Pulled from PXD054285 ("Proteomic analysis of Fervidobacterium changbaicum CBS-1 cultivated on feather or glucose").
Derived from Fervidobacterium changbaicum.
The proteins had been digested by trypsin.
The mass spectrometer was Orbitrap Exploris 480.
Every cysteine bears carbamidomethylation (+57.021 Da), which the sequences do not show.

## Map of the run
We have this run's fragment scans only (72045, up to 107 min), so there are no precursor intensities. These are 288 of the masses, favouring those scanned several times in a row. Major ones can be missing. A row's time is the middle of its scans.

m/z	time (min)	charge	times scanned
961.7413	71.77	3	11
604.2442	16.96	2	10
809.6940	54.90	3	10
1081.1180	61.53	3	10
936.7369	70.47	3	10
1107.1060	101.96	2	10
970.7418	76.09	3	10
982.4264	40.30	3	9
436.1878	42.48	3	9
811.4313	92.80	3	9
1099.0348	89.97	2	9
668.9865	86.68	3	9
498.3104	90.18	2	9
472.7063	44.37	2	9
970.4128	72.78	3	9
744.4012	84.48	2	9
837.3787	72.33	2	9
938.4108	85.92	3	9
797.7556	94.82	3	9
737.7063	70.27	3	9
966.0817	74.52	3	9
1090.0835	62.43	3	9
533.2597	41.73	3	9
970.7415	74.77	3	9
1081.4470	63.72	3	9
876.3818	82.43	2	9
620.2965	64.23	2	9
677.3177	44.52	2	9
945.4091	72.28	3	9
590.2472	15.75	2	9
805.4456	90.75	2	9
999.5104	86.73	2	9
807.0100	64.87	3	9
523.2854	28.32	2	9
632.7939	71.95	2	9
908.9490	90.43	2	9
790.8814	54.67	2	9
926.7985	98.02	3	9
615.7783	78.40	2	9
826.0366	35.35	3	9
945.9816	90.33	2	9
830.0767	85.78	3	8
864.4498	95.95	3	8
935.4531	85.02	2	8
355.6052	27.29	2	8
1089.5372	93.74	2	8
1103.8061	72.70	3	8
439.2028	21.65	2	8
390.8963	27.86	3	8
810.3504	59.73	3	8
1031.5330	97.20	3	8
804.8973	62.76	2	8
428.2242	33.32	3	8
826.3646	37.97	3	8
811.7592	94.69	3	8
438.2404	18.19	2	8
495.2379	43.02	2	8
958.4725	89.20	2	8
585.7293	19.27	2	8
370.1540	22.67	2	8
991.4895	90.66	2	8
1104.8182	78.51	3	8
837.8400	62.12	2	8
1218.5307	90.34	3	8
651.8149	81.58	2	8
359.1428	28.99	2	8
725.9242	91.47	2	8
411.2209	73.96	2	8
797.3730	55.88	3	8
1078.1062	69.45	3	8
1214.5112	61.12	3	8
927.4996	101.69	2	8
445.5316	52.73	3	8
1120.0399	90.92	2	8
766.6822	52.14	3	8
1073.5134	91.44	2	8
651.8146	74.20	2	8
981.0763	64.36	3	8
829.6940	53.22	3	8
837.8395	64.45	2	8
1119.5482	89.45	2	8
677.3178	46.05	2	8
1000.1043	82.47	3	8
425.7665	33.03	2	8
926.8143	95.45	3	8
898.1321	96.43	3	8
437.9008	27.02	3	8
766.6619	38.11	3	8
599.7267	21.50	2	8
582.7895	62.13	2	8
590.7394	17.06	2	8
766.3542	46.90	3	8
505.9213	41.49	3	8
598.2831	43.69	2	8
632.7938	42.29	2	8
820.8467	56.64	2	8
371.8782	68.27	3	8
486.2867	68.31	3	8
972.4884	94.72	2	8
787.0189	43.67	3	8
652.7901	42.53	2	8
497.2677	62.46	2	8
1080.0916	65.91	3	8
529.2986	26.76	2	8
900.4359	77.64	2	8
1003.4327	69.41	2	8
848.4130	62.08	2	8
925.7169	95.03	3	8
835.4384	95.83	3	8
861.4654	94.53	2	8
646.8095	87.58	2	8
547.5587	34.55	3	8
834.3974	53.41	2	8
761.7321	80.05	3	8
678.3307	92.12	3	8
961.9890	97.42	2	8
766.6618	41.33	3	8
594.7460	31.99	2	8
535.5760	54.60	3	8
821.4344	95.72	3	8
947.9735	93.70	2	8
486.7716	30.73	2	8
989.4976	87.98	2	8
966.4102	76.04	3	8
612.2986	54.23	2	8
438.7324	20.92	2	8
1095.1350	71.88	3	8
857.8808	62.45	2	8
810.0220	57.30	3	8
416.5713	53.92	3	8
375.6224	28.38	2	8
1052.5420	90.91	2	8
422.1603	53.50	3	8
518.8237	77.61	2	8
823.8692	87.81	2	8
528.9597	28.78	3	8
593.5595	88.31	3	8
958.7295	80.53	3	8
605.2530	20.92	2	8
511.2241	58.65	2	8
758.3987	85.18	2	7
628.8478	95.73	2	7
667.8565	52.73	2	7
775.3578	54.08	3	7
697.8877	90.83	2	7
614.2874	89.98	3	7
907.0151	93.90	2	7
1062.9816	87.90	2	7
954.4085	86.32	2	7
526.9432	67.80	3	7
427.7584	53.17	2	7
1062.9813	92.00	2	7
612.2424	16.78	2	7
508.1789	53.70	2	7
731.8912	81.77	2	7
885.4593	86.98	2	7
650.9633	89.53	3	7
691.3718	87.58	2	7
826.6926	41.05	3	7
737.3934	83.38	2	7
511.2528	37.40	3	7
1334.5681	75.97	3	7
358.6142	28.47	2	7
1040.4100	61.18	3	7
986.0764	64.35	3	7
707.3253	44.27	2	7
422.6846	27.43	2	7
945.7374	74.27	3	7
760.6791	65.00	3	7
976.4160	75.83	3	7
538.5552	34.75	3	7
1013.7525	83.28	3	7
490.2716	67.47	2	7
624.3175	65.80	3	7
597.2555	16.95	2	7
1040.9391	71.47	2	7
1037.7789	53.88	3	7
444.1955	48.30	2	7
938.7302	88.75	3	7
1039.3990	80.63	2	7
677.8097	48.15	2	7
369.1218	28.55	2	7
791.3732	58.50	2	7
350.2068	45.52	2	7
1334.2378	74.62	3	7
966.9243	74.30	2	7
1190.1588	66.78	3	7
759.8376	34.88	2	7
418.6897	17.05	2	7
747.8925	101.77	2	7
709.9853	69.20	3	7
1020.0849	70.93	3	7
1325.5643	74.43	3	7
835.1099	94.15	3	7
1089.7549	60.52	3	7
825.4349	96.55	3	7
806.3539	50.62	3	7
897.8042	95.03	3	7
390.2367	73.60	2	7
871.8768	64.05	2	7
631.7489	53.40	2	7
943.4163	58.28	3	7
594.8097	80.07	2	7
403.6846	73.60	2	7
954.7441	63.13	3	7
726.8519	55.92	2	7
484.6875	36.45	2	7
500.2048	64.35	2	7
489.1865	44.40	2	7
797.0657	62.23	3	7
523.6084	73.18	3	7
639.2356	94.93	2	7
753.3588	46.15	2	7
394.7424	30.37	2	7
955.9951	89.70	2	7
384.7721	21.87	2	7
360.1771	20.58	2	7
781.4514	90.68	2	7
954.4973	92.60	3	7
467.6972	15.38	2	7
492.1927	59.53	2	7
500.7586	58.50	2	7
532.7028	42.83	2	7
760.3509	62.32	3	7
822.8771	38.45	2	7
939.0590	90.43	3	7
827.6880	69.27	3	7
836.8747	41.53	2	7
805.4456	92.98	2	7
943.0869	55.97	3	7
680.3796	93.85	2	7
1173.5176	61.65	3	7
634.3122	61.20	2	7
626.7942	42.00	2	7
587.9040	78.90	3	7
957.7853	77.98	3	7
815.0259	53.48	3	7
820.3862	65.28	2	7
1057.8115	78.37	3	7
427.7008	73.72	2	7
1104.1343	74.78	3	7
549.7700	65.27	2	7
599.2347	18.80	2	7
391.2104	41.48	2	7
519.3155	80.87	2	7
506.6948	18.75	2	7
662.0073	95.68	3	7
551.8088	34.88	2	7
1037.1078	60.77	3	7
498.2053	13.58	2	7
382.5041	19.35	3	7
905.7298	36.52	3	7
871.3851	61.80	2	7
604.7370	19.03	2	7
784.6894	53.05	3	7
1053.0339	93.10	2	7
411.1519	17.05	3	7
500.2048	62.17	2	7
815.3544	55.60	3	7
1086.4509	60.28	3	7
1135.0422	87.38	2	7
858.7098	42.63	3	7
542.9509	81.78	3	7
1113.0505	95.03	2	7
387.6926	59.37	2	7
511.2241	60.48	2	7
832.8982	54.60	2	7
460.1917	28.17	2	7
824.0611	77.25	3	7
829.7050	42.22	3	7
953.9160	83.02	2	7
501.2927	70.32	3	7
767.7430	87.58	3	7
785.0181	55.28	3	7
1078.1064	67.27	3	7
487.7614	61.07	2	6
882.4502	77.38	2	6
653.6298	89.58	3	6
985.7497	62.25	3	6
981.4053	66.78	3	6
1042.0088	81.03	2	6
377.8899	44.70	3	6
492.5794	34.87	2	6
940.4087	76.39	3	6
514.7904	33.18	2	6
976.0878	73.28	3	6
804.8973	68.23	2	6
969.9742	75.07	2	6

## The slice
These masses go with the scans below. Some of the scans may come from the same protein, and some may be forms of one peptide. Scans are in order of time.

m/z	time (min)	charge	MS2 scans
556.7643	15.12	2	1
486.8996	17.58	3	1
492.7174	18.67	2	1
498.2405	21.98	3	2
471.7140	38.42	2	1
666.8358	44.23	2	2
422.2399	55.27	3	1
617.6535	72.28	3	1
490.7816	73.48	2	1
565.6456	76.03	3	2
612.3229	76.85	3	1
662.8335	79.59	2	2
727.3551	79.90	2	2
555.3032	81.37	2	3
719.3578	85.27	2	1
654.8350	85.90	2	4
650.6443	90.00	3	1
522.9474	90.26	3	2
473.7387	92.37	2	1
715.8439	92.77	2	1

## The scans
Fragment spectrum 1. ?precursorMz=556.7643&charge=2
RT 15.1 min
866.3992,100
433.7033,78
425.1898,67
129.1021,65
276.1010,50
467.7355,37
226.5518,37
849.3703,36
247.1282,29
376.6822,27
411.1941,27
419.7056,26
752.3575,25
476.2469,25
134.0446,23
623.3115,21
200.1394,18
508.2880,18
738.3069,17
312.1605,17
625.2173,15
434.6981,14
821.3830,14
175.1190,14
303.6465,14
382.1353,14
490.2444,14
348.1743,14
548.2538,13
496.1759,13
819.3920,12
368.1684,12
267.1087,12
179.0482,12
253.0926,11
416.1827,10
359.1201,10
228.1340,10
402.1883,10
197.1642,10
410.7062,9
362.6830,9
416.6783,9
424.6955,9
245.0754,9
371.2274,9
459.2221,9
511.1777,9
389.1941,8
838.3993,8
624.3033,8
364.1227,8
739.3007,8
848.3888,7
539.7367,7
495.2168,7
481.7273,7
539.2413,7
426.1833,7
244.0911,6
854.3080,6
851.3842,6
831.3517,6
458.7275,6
Fragment matches: y1 +D (134.0446), y2 +L (247.1282), b3 +KIE (371.2274), b4 +H (508.2880), b5 +D (623.3115), b5^2 (312.1605), b6 +E (752.3575), b6^2 (376.6822), b7 +N (866.3992), b7^2 (433.7033), b8^2 +L (490.2444), y7-NH3 (854.3080), b5-NH3^2 (303.6465), b6-NH3^2 (368.1684), b7-H2O (848.3888), b7-NH3 (849.3703), b7-H2O^2 (424.6955), b7-NH3^2 (425.1898), b8-NH3^2 (481.7273), a7 (838.3993), precursor-NH3^2 (548.2538), int(NL-CO) (200.1394), int(NL) (228.1340), int(EN) (244.0911), int(DE) (245.0754), int(HD) (253.0926), int(EH) (267.1087), int(DEN) (359.1201), int(EHD-H2O) (364.1227), int(EHD) (382.1353), int(IEHD) (495.2168), int(HDEN) (496.1759), int(EHDE) (511.1777)
Possible sequences:
  KIEHDENLD	99%

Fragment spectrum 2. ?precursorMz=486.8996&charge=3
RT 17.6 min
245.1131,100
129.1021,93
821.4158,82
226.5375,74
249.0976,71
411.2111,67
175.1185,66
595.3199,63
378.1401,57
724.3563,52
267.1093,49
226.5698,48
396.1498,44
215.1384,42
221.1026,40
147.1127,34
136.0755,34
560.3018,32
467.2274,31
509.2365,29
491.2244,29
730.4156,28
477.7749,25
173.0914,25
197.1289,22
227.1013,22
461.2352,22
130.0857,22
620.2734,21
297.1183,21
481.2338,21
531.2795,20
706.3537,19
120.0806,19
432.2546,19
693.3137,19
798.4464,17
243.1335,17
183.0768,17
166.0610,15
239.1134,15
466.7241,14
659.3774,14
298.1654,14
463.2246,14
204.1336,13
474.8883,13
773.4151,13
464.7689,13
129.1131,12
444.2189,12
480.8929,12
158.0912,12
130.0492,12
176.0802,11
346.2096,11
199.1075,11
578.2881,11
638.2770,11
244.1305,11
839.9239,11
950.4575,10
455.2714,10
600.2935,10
Fragment matches: y1 +K (147.1127), y3 +RE (432.2546), y4 +Y (595.3199), y4^2 (298.1654), y5 +E (724.3563), y6 +P (821.4158), y6^2 (411.2111), y7 +E (950.4575), b2 +EH (267.1093), b3 +E (396.1498), b4 +L (509.2365), b5 +E (638.2770), y1-H2O (129.1021), y1-NH3 (130.0857), y4-NH3 (578.2881), y5-H2O (706.3537), y7-H2O^2 (466.7241), b2-H2O (249.0976), b3-H2O (378.1401), b4-H2O (491.2244), b5-H2O (620.2734), a2 (239.1134), precursor-H2O^3 (480.8929), int(EP-CO) (199.1075), int(EL-CO) (215.1384), int(EP) (227.1013), int(EL) (243.1335), imm. R (129.1131), imm. Y (136.0755)
Possible sequences:
  EHELEPEYREK	99%

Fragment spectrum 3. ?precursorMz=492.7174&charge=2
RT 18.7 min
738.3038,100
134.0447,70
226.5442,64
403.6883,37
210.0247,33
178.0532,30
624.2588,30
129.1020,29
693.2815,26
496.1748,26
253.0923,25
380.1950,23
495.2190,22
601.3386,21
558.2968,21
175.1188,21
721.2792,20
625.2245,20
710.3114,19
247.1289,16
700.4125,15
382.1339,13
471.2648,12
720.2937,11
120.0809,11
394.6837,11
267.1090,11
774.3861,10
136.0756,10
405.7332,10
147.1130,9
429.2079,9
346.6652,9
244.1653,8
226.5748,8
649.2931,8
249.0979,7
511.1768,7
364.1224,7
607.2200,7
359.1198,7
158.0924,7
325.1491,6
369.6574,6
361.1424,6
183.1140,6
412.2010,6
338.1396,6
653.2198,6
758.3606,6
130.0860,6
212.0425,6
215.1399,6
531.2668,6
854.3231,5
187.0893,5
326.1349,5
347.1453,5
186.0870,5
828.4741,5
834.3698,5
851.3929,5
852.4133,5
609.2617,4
Relative to scan 1, this peptide measures about 128.09 Da lighter. Shared peaks include that scan's y1 and y2. Shifted by that mass, divided by the ion's charge: that scan's b4 to 380.1950 (b3 here), b5 to 495.2190 (b4 here), b6 to 624.2588 (b5 here), b7 to 738.3038 (b6 here), b7^2 to 369.6574 (b6^2 here).
Fragment matches: y1 +D (134.0447), y2 +L (247.1289), b3 +IEH (380.1950), b4 +D (495.2190), b5 +E (624.2588), b6 +N (738.3038), b6^2 (369.6574), b7 +L (851.3929), y7-NH3 (854.3231), b6-H2O (720.2937), b6-NH3 (721.2792), b6-NH3^2 (361.1424), b7-NH3 (834.3698), a2 (215.1399), a6 (710.3114), int(DEN) (359.1198), int(EHD-H2O) (364.1224), int(EHD) (382.1339), int(HDEN) (496.1748), int(EHDE) (511.1768)
Possible sequences:
  IEHDENLD	95%

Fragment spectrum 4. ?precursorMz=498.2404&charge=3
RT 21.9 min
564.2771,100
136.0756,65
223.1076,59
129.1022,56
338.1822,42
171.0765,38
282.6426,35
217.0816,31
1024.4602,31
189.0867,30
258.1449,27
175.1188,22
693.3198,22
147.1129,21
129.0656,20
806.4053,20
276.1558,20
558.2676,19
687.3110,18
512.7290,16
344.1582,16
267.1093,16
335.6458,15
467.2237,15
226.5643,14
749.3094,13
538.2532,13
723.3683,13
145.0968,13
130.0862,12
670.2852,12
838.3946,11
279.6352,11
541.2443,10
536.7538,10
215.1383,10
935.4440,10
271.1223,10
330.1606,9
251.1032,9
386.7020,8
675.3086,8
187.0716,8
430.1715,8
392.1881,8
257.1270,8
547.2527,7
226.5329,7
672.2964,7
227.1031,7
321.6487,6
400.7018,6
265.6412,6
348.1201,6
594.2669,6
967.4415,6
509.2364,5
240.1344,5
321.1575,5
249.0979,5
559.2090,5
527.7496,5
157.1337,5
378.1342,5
Fragment matches: y1 +R (175.1188), y2 +Y (338.1822), y3 +E (467.2237), y4 +P (564.2771), y4^2 (282.6426), y5 +E (693.3198), y6 +L (806.4053), y7 +E (935.4440), y8^2 +H (536.7538), b4 (558.2676), b4^2 (279.6352), b5 +E (687.3110), b5^2 (344.1582), b6^2 +L (400.7018), y2-NH3 (321.1575), y4-NH3 (547.2527), y5-H2O (675.3086), y8-H2O^2 (527.7496), b4-NH3 (541.2443), b4-NH3^2 (271.1223), b5-NH3 (670.2852), b5-NH3^2 (335.6458), b6-NH3^2 (392.1881), int(EP) (227.1031), int(EH-H2O) (249.0979), int(EH) (267.1093), int(YEH) (430.1715), int(EHEL) (509.2364), imm. Y (136.0756)
Possible sequences:
  KYEHELEPEYR	98%

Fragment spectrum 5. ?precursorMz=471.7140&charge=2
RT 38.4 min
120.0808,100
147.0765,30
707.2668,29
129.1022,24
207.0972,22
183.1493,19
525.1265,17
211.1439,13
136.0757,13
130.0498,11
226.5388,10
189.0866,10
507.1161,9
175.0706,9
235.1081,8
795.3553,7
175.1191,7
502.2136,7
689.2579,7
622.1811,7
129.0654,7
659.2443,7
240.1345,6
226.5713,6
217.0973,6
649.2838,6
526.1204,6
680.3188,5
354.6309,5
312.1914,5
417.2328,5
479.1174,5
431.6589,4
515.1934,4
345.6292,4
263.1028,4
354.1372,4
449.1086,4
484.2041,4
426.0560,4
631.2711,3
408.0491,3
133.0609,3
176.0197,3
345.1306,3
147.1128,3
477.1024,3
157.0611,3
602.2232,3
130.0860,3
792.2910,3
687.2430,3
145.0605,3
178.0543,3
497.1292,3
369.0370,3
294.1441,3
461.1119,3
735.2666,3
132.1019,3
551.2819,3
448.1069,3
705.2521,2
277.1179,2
Fragment matches: y1 +Q (147.0765), y2 +F (294.1441), y4 +KE (551.2819), y5 +E (680.3188), y6 +D (795.3553), b2 +FD (263.1028), b5 +EKE (649.2838), y1-H2O (129.0654), y1-NH3 (130.0498), y2-NH3 (277.1179), b5-H2O (631.2711), a2 (235.1081), int(DEKE) (502.2136), imm. F (120.0808)
Possible sequences:
  FDEKEFQ	98%

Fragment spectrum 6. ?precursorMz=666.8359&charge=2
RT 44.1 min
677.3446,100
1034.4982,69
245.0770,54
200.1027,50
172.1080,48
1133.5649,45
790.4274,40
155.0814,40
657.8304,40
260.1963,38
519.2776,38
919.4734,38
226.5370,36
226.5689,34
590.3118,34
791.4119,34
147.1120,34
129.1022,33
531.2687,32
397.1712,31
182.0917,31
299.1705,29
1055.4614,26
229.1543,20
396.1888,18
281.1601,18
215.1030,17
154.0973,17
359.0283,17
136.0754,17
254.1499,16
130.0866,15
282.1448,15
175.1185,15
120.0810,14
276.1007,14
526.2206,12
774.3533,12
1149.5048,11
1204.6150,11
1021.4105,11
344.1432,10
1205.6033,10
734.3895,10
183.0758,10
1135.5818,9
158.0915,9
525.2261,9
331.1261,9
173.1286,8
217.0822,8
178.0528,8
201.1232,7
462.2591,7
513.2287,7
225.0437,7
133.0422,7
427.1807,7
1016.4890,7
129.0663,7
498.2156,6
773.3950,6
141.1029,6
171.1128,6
Fragment matches: y1 +K (147.1120), y2 +L (260.1963), y4 +SD (462.2591), y5 +G (519.2776), y6 +A (590.3118), y7 +S (677.3446), y8 +L (790.4274), y9 +E (919.4734), y10 +D (1034.4982), y11 +V (1133.5649), y12 +A (1204.6150), b2 +QA (200.1027), b3 +V (299.1705), y1-H2O (129.1022), y1-NH3 (130.0866), y8-NH3 (773.3950), y10-H2O (1016.4890), b2-H2O (182.0917), b2-NH3 (183.0758), b3-H2O (281.1601), b3-NH3 (282.1448), b4-H2O (396.1888), b4-NH3 (397.1712), b5-H2O (525.2261), b11-H2O (1055.4614), a2 (172.1080), precursor-H2O^2 (657.8304), int(AG) (129.0663), int(AV) (171.1128), int(LS-CO) (173.1286), int(LS) (201.1232), int(VD) (215.1030), int(DE-CO) (217.0822), int(DE) (245.0770), int(AGSD) (331.1261), int(VDE) (344.1432)
Possible sequences:
  QAVDELSAGSDLK	99%

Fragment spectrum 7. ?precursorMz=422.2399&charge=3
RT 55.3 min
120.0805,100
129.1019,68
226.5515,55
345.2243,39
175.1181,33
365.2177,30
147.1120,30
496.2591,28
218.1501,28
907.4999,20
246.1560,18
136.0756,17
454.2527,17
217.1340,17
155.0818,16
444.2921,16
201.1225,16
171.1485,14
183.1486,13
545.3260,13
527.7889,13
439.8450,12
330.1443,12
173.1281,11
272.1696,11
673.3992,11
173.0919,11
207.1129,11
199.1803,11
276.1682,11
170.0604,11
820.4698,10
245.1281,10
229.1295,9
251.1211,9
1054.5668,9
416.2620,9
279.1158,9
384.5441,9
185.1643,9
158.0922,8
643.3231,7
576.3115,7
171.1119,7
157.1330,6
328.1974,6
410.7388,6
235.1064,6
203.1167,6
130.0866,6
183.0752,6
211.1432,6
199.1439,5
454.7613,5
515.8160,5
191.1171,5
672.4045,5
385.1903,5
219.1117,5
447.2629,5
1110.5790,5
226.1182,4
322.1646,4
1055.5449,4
Fragment matches: y1 +R (175.1181), y3 +QI (416.2620), y5 +KE (673.3992), y6 +F (820.4698), y6^2 (410.7388), y7 +S (907.4999), y7^2 (454.2527), y8 +F (1054.5668), y8^2 (527.7889), y9^2 +P (576.3115), y9^3 (384.5441), b2 +IP (211.1432), y1-NH3 (158.0922), y5-H2O^2 (328.1974), a2 (183.1486), imm. F (120.0805)
Possible sequences:
  IPFSFKEQIR	99%

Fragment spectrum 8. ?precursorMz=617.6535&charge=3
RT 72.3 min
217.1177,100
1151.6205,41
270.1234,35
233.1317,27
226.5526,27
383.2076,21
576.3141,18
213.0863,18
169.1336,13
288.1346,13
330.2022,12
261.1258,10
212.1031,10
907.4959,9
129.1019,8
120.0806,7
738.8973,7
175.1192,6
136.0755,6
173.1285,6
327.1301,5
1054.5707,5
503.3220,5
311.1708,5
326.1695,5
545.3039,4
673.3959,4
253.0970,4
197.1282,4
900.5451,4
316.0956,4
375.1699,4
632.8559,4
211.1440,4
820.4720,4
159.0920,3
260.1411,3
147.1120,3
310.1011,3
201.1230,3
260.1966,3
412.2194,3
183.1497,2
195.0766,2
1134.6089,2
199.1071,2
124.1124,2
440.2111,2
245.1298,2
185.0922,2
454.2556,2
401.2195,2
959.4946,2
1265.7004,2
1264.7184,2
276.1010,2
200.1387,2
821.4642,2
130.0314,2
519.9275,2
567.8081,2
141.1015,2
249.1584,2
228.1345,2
Against scan 7, this peptide measures about 586.24 Da heavier. Shared peaks include that scan's y1, y5, y6, y7, y7^2, y8 and y9^2.
Fragment matches: y1 +R (175.1192), y4 +EQI (545.3039), y5 +K (673.3959), y6 +F (820.4720), y7 +S (907.4959), y7^2 (454.2556), y8 +F (1054.5707), y9 +P (1151.6205), y9^2 (576.3141), y10 +I (1264.7184), y10^2 (632.8559), y12^2 +PD (738.8973), b2 +M[+15.9949]I (261.1258), b3 +N (375.1699), y9-NH3^2 (567.8081), b2-CH4SO (197.1282), b3-CH4SO (311.1708), a2 (233.1317), int(PDI) (326.1695), int(NPD) (327.1301), int(INPD) (440.2111), imm. F (120.0806)
Possible sequences:
  M[+15.9949]INPDIPFSFKEQIR	99%

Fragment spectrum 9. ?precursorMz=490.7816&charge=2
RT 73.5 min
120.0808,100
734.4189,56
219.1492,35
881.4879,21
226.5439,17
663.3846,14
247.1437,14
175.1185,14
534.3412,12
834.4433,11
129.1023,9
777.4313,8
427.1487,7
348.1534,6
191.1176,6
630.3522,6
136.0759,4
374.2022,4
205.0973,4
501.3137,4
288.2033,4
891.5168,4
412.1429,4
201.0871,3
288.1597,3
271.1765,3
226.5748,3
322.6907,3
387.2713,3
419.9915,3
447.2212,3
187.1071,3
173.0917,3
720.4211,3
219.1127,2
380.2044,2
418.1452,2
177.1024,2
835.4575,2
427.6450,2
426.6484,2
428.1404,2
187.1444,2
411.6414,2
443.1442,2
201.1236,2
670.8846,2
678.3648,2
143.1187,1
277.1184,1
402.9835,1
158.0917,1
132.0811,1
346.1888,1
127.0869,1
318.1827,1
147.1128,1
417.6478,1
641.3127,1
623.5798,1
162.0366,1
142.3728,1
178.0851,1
Fragment matches: y1 +R (175.1185), y2 +I (288.2033), y3 +V (387.2713), y4 +F (534.3412), y5 +E (663.3846), y6 +A (734.4189), y7 +F (881.4879), b2 +VF (247.1437), b3 +A (318.1827), b4 +E (447.2212), y1-NH3 (158.0917), y2-NH3 (271.1765), a2 (219.1492), int(AE-CO) (173.0917), int(FA-CO) (191.1176), int(AE) (201.0871), int(FA) (219.1127), int(EF) (277.1184), int(FAE) (348.1534), imm. F (120.0808)
Possible sequences:
  VFAEFVIR	99%

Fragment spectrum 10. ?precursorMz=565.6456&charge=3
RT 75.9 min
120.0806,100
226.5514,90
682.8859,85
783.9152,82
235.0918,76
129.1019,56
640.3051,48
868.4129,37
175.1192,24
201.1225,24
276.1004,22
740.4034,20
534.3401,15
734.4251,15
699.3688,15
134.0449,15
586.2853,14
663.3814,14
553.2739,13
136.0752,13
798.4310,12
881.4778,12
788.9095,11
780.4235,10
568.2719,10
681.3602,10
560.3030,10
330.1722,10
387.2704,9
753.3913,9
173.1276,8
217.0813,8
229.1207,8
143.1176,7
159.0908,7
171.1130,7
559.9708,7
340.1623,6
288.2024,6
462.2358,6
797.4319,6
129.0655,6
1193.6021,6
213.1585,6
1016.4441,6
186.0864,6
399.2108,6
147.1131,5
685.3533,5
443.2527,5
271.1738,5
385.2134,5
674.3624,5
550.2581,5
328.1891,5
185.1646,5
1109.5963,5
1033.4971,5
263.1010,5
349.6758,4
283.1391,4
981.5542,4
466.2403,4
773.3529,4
Relative to scan 9, the neutral mass is about 714.37 Da heavier. Shared peaks include that scan's y1, y2, y3, y4, y5, y6 and y7.
Fragment matches: y1 +R (175.1192), y2 +I (288.2024), y3 +V (387.2704), y4 +F (534.3401), y5 +E (663.3814), y6 +A (734.4251), y7 +F (881.4778), y9 +EV (1109.5963), y11^2 +VR (682.8859), y12^2 +D (740.4034), y13^2 +S (783.9152), y2-NH3 (271.1738), b6-NH3^2 (349.6758), b7-NH3^2 (399.2108), precursor-NH3^3 (559.9708), imm. F (120.0806), precursor-NH3^3 iso1 (560.3030)
Possible sequences:
  KSDVREVFAEFVIR	99%

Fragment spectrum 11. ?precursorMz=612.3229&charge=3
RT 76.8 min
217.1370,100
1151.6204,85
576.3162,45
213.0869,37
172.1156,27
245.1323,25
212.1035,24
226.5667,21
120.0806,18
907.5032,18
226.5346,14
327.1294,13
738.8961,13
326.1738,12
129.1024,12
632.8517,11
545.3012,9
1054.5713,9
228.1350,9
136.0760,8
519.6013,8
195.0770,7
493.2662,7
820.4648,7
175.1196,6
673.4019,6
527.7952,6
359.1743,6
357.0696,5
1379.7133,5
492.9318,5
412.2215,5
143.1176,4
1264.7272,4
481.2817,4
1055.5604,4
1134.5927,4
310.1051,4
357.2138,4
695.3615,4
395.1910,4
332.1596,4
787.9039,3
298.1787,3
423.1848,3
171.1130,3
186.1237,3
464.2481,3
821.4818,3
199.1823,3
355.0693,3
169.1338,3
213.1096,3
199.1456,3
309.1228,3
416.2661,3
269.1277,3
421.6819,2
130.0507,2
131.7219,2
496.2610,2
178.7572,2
Compared with scan 8, this peptide measures about 15.99 Da lighter. The peaks in common include that scan's y6, y7, y8, y9, y9^2, y10, y10^2 and y12^2. Shifted by that mass: that scan's b2 to 245.1323, b3 to 359.1743.
Fragment matches: y1 +R (175.1196), y3 +QI (416.2661), y4 +E (545.3012), y5 +K (673.4019), y6 +F (820.4648), y7 +S (907.5032), y8 +F (1054.5713), y8^2 (527.7952), y9 +P (1151.6204), y9^2 (576.3162), y10 +I (1264.7272), y10^2 (632.8517), y11 +D (1379.7133), y12^2 +P (738.8961), y12^3 (492.9318), b2 +MI (245.1323), b3 +N (359.1743), y9-NH3 (1134.5927), a2 (217.1370), int(NP) (212.1035), int(PD) (213.0869), int(IN) (228.1350), int(PDI) (326.1738), int(NPD) (327.1294), int(PFS) (332.1596), imm. F (120.0806), y12^3 iso1 (493.2662)
Possible sequences:
  MINPDIPFSFKEQIR	99%

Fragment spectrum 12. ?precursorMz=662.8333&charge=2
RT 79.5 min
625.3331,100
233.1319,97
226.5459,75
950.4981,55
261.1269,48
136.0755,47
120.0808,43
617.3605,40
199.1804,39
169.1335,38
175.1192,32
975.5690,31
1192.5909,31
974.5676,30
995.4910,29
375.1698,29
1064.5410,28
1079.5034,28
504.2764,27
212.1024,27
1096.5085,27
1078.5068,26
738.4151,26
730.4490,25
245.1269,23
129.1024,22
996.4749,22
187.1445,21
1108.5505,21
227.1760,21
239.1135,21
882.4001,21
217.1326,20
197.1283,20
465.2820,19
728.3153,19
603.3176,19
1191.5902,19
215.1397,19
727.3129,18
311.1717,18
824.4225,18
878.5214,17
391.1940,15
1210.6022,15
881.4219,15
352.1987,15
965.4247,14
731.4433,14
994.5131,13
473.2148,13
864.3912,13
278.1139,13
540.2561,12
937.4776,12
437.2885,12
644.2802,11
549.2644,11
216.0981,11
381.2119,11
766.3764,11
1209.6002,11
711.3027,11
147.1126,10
Against scan 8, this peptide measures about 526.29 Da lighter. Shared peaks include that scan's b2 and b3. Shifted by that mass: scan 8's y5 to 147.1126 (y1 here), y7 to 381.2119 (y3 here), y9 to 625.3331 (y5 here), y10 to 738.4151 (y6 here).
Fragment matches: y1 +K (147.1126), y3 +SF (381.2119), y5 +PF (625.3331), y6 +I (738.4151), y8 +PD (950.4981), y9 +N (1064.5410), b2 +M[+15.9949]I (261.1269), b3 +N (375.1698), y1-H2O (129.1024), b2-CH4SO (197.1283), b3-CH4SO (311.1717), a2 (233.1319), imm. F (120.0808)
Possible sequences:
  M[+15.9949]INPDIPFSFK	99%

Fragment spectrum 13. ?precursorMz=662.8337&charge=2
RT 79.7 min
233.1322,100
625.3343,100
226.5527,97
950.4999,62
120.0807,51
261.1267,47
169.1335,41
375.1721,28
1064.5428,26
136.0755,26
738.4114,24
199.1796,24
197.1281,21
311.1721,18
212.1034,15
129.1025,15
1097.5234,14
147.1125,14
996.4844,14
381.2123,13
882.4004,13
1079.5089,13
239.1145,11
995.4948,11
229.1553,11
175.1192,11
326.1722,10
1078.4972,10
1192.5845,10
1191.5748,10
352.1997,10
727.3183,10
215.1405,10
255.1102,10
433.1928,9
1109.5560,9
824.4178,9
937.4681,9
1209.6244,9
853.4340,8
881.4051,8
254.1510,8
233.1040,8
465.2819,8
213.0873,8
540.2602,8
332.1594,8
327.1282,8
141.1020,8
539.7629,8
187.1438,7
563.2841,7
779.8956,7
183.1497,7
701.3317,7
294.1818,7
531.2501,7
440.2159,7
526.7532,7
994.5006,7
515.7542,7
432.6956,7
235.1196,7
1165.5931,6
The same precursor as scan 12 and at about the same time. Recurring here: scan 12's b2, b3, y1, y3, y5, y6, y8 and y9.
Fragment matches: y1 +K (147.1125), y2 +F (294.1818), y3 +S (381.2123), y5 +PF (625.3343), y6 +I (738.4114), y7 +D (853.4340), y8 +P (950.4999), y9 +N (1064.5428), b2 +M[+15.9949]I (261.1267), b3 +N (375.1721), y1-H2O (129.1025), b2-CH4SO (197.1281), b3-CH4SO (311.1721), a2 (233.1322), int(NP) (212.1034), int(PD) (213.0873), int(PDI) (326.1722), int(NPD) (327.1282), int(PFS) (332.1594), int(INPD) (440.2159), imm. F (120.0807)
Possible sequences:
  M[+15.9949]INPDIPFSFK	99%

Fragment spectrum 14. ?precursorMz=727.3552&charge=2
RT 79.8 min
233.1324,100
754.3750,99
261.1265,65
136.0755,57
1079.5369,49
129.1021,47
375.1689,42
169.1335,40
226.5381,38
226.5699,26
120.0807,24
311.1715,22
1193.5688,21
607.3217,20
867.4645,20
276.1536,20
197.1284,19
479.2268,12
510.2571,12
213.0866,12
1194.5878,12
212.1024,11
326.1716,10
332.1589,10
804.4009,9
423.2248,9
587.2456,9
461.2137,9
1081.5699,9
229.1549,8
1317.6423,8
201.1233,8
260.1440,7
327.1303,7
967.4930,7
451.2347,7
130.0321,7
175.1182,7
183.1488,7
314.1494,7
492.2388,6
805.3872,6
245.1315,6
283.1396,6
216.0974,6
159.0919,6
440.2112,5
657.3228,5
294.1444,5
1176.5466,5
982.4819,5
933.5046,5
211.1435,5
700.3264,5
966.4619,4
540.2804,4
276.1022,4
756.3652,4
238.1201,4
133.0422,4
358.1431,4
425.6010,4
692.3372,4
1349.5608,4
Relative to scan 13, this peptide measures about 129.04 Da heavier. The peaks in common include that scan's b2 and b3. Moved by the same mass: scan 13's y1 to 276.1536 (y2 here), y2 to 423.2248 (y3 here), y3 to 510.2571 (y4 here), y5 to 754.3750 (y6 here), y6 to 867.4645 (y7 here).
Fragment matches: y2 +KE (276.1536), y3 +F (423.2248), y4 +S (510.2571), y5 +F (657.3228), y6 +P (754.3750), y7 +I (867.4645), y8 +D (982.4819), y9 +P (1079.5369), y9^2 (540.2804), y10 +N (1193.5688), b2 +M[+15.9949]I (261.1265), b3 +N (375.1689), b5 +PD (587.2456), b6 +I (700.3264), y4-H2O (492.2388), y10-NH3 (1176.5466), b2-CH4SO (197.1284), b3-CH4SO (311.1715), b3-NH3 (358.1431), a2 (233.1324), int(IP-CO) (183.1488), int(IP) (211.1435), int(NP) (212.1024), int(PD) (213.0866), int(PFS-H2O) (314.1494), int(PDI) (326.1716), int(NPD) (327.1303), int(PFS) (332.1589), int(INPD) (440.2112), int(PFSF) (479.2268), int(PFSFK) (607.3217), imm. F (120.0807)
Possible sequences:
  M[+15.9949]INPDIPFSFKE	99%

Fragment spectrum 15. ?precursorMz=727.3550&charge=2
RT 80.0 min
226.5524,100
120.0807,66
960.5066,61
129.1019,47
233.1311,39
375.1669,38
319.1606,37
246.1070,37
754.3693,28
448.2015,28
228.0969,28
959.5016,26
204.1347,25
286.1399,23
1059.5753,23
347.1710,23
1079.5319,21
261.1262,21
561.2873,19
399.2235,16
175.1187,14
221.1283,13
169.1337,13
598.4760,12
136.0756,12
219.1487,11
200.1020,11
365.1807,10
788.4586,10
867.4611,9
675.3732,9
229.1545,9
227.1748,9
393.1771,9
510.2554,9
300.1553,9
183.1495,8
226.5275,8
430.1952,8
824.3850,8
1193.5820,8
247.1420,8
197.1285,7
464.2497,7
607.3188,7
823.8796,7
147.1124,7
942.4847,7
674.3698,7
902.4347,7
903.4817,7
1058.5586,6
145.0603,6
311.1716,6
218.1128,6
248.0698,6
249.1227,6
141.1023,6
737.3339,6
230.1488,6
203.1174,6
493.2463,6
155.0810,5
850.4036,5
Same precursor as scan 14 and at about the same time. Recurring here: scan 14's b2, b3, y4, y6, y7, y9 and y10.
Fragment matches: y4 (510.2554), y6 +PF (754.3693), y7 +I (867.4611), y9 +PD (1079.5319), y10 +N (1193.5820), b2 +M[+15.9949]I (261.1262), b3 +N (375.1669), b2-CH4SO (197.1285), b3-CH4SO (311.1716), a2 (233.1311), a3 (347.1710), int(PFSFK) (607.3188), imm. F (120.0807)
Possible sequences:
  M[+15.9949]INPDIPFSFKE	55%
  other	45%

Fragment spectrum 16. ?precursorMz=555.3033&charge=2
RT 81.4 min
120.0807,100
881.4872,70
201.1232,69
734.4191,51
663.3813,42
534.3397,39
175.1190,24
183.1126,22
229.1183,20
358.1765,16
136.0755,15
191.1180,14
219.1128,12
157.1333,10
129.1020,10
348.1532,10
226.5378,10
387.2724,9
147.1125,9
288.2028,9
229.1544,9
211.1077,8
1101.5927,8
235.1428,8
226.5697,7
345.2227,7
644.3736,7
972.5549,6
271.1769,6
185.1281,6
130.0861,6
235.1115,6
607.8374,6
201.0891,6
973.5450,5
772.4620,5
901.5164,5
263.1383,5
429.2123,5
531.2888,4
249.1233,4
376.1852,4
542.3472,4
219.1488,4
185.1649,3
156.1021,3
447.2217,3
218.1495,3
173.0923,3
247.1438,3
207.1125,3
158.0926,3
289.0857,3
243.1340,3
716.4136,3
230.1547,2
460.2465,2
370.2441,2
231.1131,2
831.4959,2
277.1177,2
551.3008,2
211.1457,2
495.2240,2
Against scan 9, the neutral mass is about 129.04 Da heavier. Recurring here: scan 9's y1, y2, y3, y4, y5, y6 and y7. Shifted by that mass: that scan's b2 to 376.1852 (b3 here), b3 to 447.2217 (b4 here).
Fragment matches: y1 +R (175.1190), y2 +I (288.2028), y3 +V (387.2724), y4 +F (534.3397), y5 +E (663.3813), y6 +A (734.4191), y7 +F (881.4872), b2 +EV (229.1183), b3 +F (376.1852), b4 +A (447.2217), y1-NH3 (158.0926), y2-NH3 (271.1769), y3-NH3 (370.2441), y6-H2O (716.4136), b2-H2O (211.1077), b3-H2O (358.1765), b4-H2O (429.2123), a2 (201.1232), int(FA-CO) (191.1180), int(FA) (219.1128), int(VF-CO) (219.1488), int(VF) (247.1438), int(EF-CO) (249.1233), int(EF) (277.1177), int(FAE) (348.1532), int(FAEF) (495.2240), imm. F (120.0807)
Possible sequences:
  EVFAEFVIR	99%
Probable second peptide in the scan: IAYVLEAEKLADAVR (3+), giving b2 (185.1281), y3 (345.2227), y5 (531.2888), y6 (644.3736), y7 (772.4620), y10 (1101.5927)

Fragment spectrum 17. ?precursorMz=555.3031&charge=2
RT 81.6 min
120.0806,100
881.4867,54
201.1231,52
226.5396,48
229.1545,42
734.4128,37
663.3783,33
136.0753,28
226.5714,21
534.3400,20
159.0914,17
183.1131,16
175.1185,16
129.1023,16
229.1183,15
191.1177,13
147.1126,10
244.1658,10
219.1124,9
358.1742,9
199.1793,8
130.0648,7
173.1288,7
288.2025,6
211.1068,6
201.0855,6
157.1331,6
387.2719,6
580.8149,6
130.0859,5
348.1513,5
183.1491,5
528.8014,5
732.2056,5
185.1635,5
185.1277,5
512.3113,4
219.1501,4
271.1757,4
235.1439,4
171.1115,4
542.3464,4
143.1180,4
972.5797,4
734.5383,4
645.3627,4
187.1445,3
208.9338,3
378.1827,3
Same precursor as scan 16 and at about the same time. The peaks in common include that scan's b2, y1, y2, y3, y4, y5, y6 and y7.
Fragment matches: y1 +R (175.1185), y2 +I (288.2025), y3 +V (387.2719), y4 +F (534.3400), y5 +E (663.3783), y6 +A (734.4128), y7 +F (881.4867), b2 +EV (229.1183), y2-NH3 (271.1757), b2-H2O (211.1068), b3-H2O (358.1742), a2 (201.1231), int(FA-CO) (191.1177), int(AE) (201.0855), int(FA) (219.1124), imm. F (120.0806)
Possible sequences:
  EVFAEFVIR	99%

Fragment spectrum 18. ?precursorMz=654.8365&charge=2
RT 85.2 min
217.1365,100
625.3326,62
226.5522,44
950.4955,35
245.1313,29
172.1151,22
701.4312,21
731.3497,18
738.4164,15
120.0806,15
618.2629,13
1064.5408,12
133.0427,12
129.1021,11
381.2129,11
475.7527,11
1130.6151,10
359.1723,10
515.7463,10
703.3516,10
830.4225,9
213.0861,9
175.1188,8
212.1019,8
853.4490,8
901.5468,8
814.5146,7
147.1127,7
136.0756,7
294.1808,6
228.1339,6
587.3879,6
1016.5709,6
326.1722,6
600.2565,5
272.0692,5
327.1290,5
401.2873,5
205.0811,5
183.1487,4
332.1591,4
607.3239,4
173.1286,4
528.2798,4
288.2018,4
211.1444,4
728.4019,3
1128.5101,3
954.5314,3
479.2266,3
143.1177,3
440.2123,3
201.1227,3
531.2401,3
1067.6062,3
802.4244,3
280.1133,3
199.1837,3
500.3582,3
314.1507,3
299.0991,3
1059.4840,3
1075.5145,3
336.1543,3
Compared with scan 12, the neutral mass is about 15.99 Da lighter. Shared peaks include that scan's y1, y3, y5, y6, y8 and y9. Moved by the same mass: that scan's b2 to 245.1313, b3 to 359.1723.
Fragment matches: y1 +K (147.1127), y2 +F (294.1808), y3 +S (381.2129), y4 +F (528.2798), y5 +P (625.3326), y6 +I (738.4164), y7 +D (853.4490), y8 +P (950.4955), y8^2 (475.7527), y9 +N (1064.5408), b2 +MI (245.1313), b3 +N (359.1723), y1-H2O (129.1021), y5-H2O (607.3239), a2 (217.1365), int(IP-CO) (183.1487), int(IP) (211.1444), int(NP) (212.1019), int(PD) (213.0861), int(IN) (228.1339), int(PFS-H2O) (314.1507), int(PDI) (326.1722), int(NPD) (327.1290), int(PFS) (332.1591), int(INPD) (440.2123), int(PFSF) (479.2266), imm. F (120.0806)
Possible sequences:
  MINPDIPFSFK	99%

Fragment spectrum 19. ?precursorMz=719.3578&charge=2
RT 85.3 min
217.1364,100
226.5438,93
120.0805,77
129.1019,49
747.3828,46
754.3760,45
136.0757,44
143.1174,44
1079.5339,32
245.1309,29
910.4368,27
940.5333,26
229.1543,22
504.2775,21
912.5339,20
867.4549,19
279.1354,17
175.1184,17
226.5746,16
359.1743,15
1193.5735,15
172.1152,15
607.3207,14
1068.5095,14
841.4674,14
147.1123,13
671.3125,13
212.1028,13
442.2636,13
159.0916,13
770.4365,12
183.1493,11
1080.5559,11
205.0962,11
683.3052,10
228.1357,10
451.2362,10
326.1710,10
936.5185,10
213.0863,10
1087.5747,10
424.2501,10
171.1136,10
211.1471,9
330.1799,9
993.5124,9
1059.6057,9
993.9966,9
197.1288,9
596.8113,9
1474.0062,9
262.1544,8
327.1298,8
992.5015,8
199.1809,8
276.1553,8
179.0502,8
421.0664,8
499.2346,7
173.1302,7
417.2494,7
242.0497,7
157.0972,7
Against scan 14, the neutral mass is about 15.99 Da lighter. Shared peaks include that scan's y2, y6, y7, y9 and y10. Moved by the same mass: scan 14's b2 to 245.1309, b3 to 359.1743.
Fragment matches: y2 +KE (276.1553), y6 (754.3760), y7 +I (867.4549), y9 +PD (1079.5339), y10 +N (1193.5735), b2 +MI (245.1309), b3 +N (359.1743), b8-H2O (910.4368), a2 (217.1364), int(PDI) (326.1710), int(NPD) (327.1298), int(PFSFK) (607.3207), imm. F (120.0805)
Possible sequences:
  MINPDIPFSFKE	70%
  other	30%

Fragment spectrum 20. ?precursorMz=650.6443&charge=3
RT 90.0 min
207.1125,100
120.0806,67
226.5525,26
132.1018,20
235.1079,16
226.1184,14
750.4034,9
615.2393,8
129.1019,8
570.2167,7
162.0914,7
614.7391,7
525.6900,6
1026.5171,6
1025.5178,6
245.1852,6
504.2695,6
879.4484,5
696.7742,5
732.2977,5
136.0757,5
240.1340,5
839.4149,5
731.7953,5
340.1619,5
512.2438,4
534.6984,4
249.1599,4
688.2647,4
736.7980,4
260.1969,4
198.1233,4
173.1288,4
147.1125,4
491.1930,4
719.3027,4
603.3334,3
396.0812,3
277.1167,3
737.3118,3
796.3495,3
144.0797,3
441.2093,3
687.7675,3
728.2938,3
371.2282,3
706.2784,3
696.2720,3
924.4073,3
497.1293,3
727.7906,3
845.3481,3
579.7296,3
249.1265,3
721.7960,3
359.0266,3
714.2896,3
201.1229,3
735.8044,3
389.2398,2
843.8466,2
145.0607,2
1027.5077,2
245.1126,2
Fragment matches: y1 +K (147.1125), y2 +L (260.1969), y3 +E (389.2398), y4 +D (504.2695), y5 +V (603.3334), y6 +F (750.4034), y7 +E (879.4484), y8 +F (1026.5171), b6 (796.3495), b7 +Q (924.4073), y1-H2O (129.1019), y3-H2O (371.2282), a2 (235.1079), imm. F (120.0806)
Possible sequences:
  FDEKEFQFEFVDELK	99%

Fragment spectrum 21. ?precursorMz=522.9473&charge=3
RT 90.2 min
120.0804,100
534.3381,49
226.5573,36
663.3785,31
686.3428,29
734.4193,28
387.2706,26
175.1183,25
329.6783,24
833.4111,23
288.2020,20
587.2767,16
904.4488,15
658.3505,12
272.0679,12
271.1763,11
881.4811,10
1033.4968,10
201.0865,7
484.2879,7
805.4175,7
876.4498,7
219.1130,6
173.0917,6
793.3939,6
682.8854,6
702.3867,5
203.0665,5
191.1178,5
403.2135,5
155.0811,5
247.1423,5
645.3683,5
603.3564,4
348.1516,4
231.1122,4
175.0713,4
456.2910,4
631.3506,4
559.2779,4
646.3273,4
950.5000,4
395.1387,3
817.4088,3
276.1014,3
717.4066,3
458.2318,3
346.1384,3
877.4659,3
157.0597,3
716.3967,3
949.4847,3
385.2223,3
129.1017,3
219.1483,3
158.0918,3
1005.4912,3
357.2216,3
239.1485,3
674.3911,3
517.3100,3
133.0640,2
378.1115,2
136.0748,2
Compared with scan 10, this peptide measures about 128.09 Da lighter. Recurring here: that scan's y1, y2, y3, y4, y5, y6, y7 and y11^2.
Fragment matches: y1 +R (175.1183), y2 +I (288.2020), y3 +V (387.2706), y4 +F (534.3381), y5 +E (663.3785), y6 +A (734.4193), y7 +F (881.4811), y11^2 (682.8854), b2 +SD (203.0665), b4 +VR (458.2318), b5 +E (587.2767), b6 +V (686.3428), b7 +F (833.4111), b8 +A (904.4488), b9 +E (1033.4968), y1-NH3 (158.0918), y2-NH3 (271.1763), y4-NH3 (517.3100), y5-H2O (645.3683), a2 (175.0713), a5 (559.2779), a6 (658.3505), a7 (805.4175), a8 (876.4498), a9 (1005.4912), int(AE-CO) (173.0917), int(FA-CO) (191.1178), int(AE) (201.0865), int(FA) (219.1130), int(VF-CO) (219.1483), int(VF) (247.1423), int(FAE) (348.1516), int(VREV) (484.2879), imm. F (120.0804)
Possible sequences:
  SDVREVFAEFVIR	99%

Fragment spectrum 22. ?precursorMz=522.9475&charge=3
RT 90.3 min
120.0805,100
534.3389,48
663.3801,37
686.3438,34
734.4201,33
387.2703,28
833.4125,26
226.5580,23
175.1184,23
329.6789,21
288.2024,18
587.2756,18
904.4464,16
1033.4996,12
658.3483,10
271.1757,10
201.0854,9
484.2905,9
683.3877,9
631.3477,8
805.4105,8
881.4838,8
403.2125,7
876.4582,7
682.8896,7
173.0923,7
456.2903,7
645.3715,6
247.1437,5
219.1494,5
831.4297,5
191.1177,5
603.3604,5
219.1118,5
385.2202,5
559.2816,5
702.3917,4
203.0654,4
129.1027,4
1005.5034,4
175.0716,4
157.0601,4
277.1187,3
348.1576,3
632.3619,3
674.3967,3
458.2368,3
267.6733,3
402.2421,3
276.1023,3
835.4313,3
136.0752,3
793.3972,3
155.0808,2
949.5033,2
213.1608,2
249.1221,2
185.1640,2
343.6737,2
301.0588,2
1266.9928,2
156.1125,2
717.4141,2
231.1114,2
Same precursor as scan 21 and at about the same time. Shared peaks include that scan's y1, y2, y3, y4, y5, y6, y7 and y11^2.
Fragment matches: y1 +R (175.1184), y2 +I (288.2024), y3 +V (387.2703), y4 +F (534.3389), y4^2 (267.6733), y5 +E (663.3801), y6 +A (734.4201), y7 +F (881.4838), y11^2 (682.8896), b2 +SD (203.0654), b4 +VR (458.2368), b5 +E (587.2756), b6 +V (686.3438), b6^2 (343.6737), b7 +F (833.4125), b8 +A (904.4464), b9 +E (1033.4996), y2-NH3 (271.1757), y5-H2O (645.3715), a2 (175.0716), a5 (559.2816), a6 (658.3483), a8 (876.4582), a9 (1005.5034), int(AE-CO) (173.0923), int(VI-CO) (185.1640), int(FA-CO) (191.1177), int(AE) (201.0854), int(VI) (213.1608), int(FA) (219.1118), int(VF-CO) (219.1494), int(VF) (247.1437), int(EF-CO) (249.1221), int(EF) (277.1187), int(VRE) (385.2202), imm. F (120.0805), y11^2 iso1 (683.3877)
Possible sequences:
  SDVREVFAEFVIR	99%

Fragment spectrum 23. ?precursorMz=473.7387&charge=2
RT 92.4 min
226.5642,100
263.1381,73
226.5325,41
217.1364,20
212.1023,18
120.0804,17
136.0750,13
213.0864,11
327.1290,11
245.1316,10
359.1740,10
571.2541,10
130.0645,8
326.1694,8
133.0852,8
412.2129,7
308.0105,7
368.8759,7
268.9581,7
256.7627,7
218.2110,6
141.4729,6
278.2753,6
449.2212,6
Compared with scan 18, the neutral mass is about 362.20 Da lighter. Shared peaks include that scan's b2 and b3. Shifted by that mass: that scan's y5 to 263.1381 (y2 here).
Fragment matches: y2 +PF (263.1381), b2 +MI (245.1316), b3 +N (359.1740), b5 +PD (571.2541), a2 (217.1364), int(PDI) (326.1694), int(NPD) (327.1290), imm. F (120.0804)
Possible sequences:
  MINPDIPF	95%

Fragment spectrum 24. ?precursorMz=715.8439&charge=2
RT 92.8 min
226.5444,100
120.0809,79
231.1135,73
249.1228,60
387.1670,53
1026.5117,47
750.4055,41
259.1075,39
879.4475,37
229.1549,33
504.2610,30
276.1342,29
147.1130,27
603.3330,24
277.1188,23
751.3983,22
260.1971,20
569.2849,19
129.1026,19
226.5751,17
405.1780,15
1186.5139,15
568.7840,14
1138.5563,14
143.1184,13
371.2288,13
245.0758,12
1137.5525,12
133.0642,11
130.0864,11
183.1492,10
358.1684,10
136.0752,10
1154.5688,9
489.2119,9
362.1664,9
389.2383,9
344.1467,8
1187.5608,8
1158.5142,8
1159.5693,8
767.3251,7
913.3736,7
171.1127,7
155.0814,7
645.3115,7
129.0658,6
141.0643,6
Against scan 20, this peptide measures about 519.24 Da lighter. Recurring here: scan 20's y1, y2, y3, y4, y5, y6, y7 and y8. Moved by the same mass: scan 20's b6 to 277.1188 (b2 here), b7 to 405.1780 (b3 here).
Fragment matches: y1 +K (147.1130), y2 +L (260.1971), y3 +E (389.2383), y4 +D (504.2610), y5 +V (603.3330), y6 +F (750.4055), y7 +E (879.4475), y8 +F (1026.5117), y9 +Q (1154.5688), b2 +EF (277.1188), b3 +Q (405.1780), y1-H2O (129.1026), y1-NH3 (130.0864), y3-H2O (371.2288), y9-NH3 (1137.5525), y9-H2O^2 (568.7840), y9-NH3^2 (569.2849), b2-H2O (259.1075), b3-H2O (387.1670), a2 (249.1228), int(DE) (245.0758), int(FQ) (276.1342), int(VDE) (344.1467), imm. F (120.0809), y9-NH3 iso1 (1138.5563)
Possible sequences:
  EFQFEFVDELK	99%

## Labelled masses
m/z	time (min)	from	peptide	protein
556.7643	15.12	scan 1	KIEHDENLD	Uncharacterized protein (A0ABX5QRE6)
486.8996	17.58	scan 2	EHELEPEYREK	Uncharacterized protein (A0ABX5QRE6)
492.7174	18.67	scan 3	IEHDENLD	Uncharacterized protein (A0ABX5QRE6)
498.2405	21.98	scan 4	KYEHELEPEYR	Uncharacterized protein (A0ABX5QRE6)
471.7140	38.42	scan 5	FDEKEFQ	Uncharacterized protein (A0ABX5QRE6)
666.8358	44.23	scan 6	QAVDELSAGSDLK	Uncharacterized protein (A0ABX5QRE6)
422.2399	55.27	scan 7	IPFSFKEQIR	Uncharacterized protein (A0ABX5QRE6)
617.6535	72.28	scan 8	M[+15.9949]INPDIPFSFKEQIR	Uncharacterized protein (A0ABX5QRE6)
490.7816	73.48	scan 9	VFAEFVIR	Uncharacterized protein (A0ABX5QRE6)
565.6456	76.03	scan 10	KSDVREVFAEFVIR	Uncharacterized protein (A0ABX5QRE6)
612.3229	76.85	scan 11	MINPDIPFSFKEQIR	Uncharacterized protein (A0ABX5QRE6)
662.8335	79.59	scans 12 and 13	M[+15.9949]INPDIPFSFK	Uncharacterized protein (A0ABX5QRE6)
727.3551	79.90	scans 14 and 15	M[+15.9949]INPDIPFSFKE	Uncharacterized protein (A0ABX5QRE6)
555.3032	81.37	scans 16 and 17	EVFAEFVIR	Uncharacterized protein (A0ABX5QRE6)
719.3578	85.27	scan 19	MINPDIPFSFKE (uncertain)	Uncharacterized protein (A0ABX5QRE6), if the peptide is right
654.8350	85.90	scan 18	MINPDIPFSFK	Uncharacterized protein (A0ABX5QRE6)
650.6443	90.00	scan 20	FDEKEFQFEFVDELK	Uncharacterized protein (A0ABX5QRE6)
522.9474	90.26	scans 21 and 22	SDVREVFAEFVIR	Uncharacterized protein (A0ABX5QRE6)
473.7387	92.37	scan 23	MINPDIPF	Uncharacterized protein (A0ABX5QRE6)
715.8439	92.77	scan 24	EFQFEFVDELK	Uncharacterized protein (A0ABX5QRE6)

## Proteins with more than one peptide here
- Scans 1, 2, 3, 4, 5, 6, 7, 8, 9, 10, 11, 12, 13, 14, 16, 17, 18, 20, 21, 22, 23 and 24: 17 peptides of Uncharacterized protein (CBS1_04195, A0ABX5QRE6). These scans cover residues 11-23, 30-43, 47-89 and 105-113 of its 124 residues. Scans 15 and 19 may belong here too.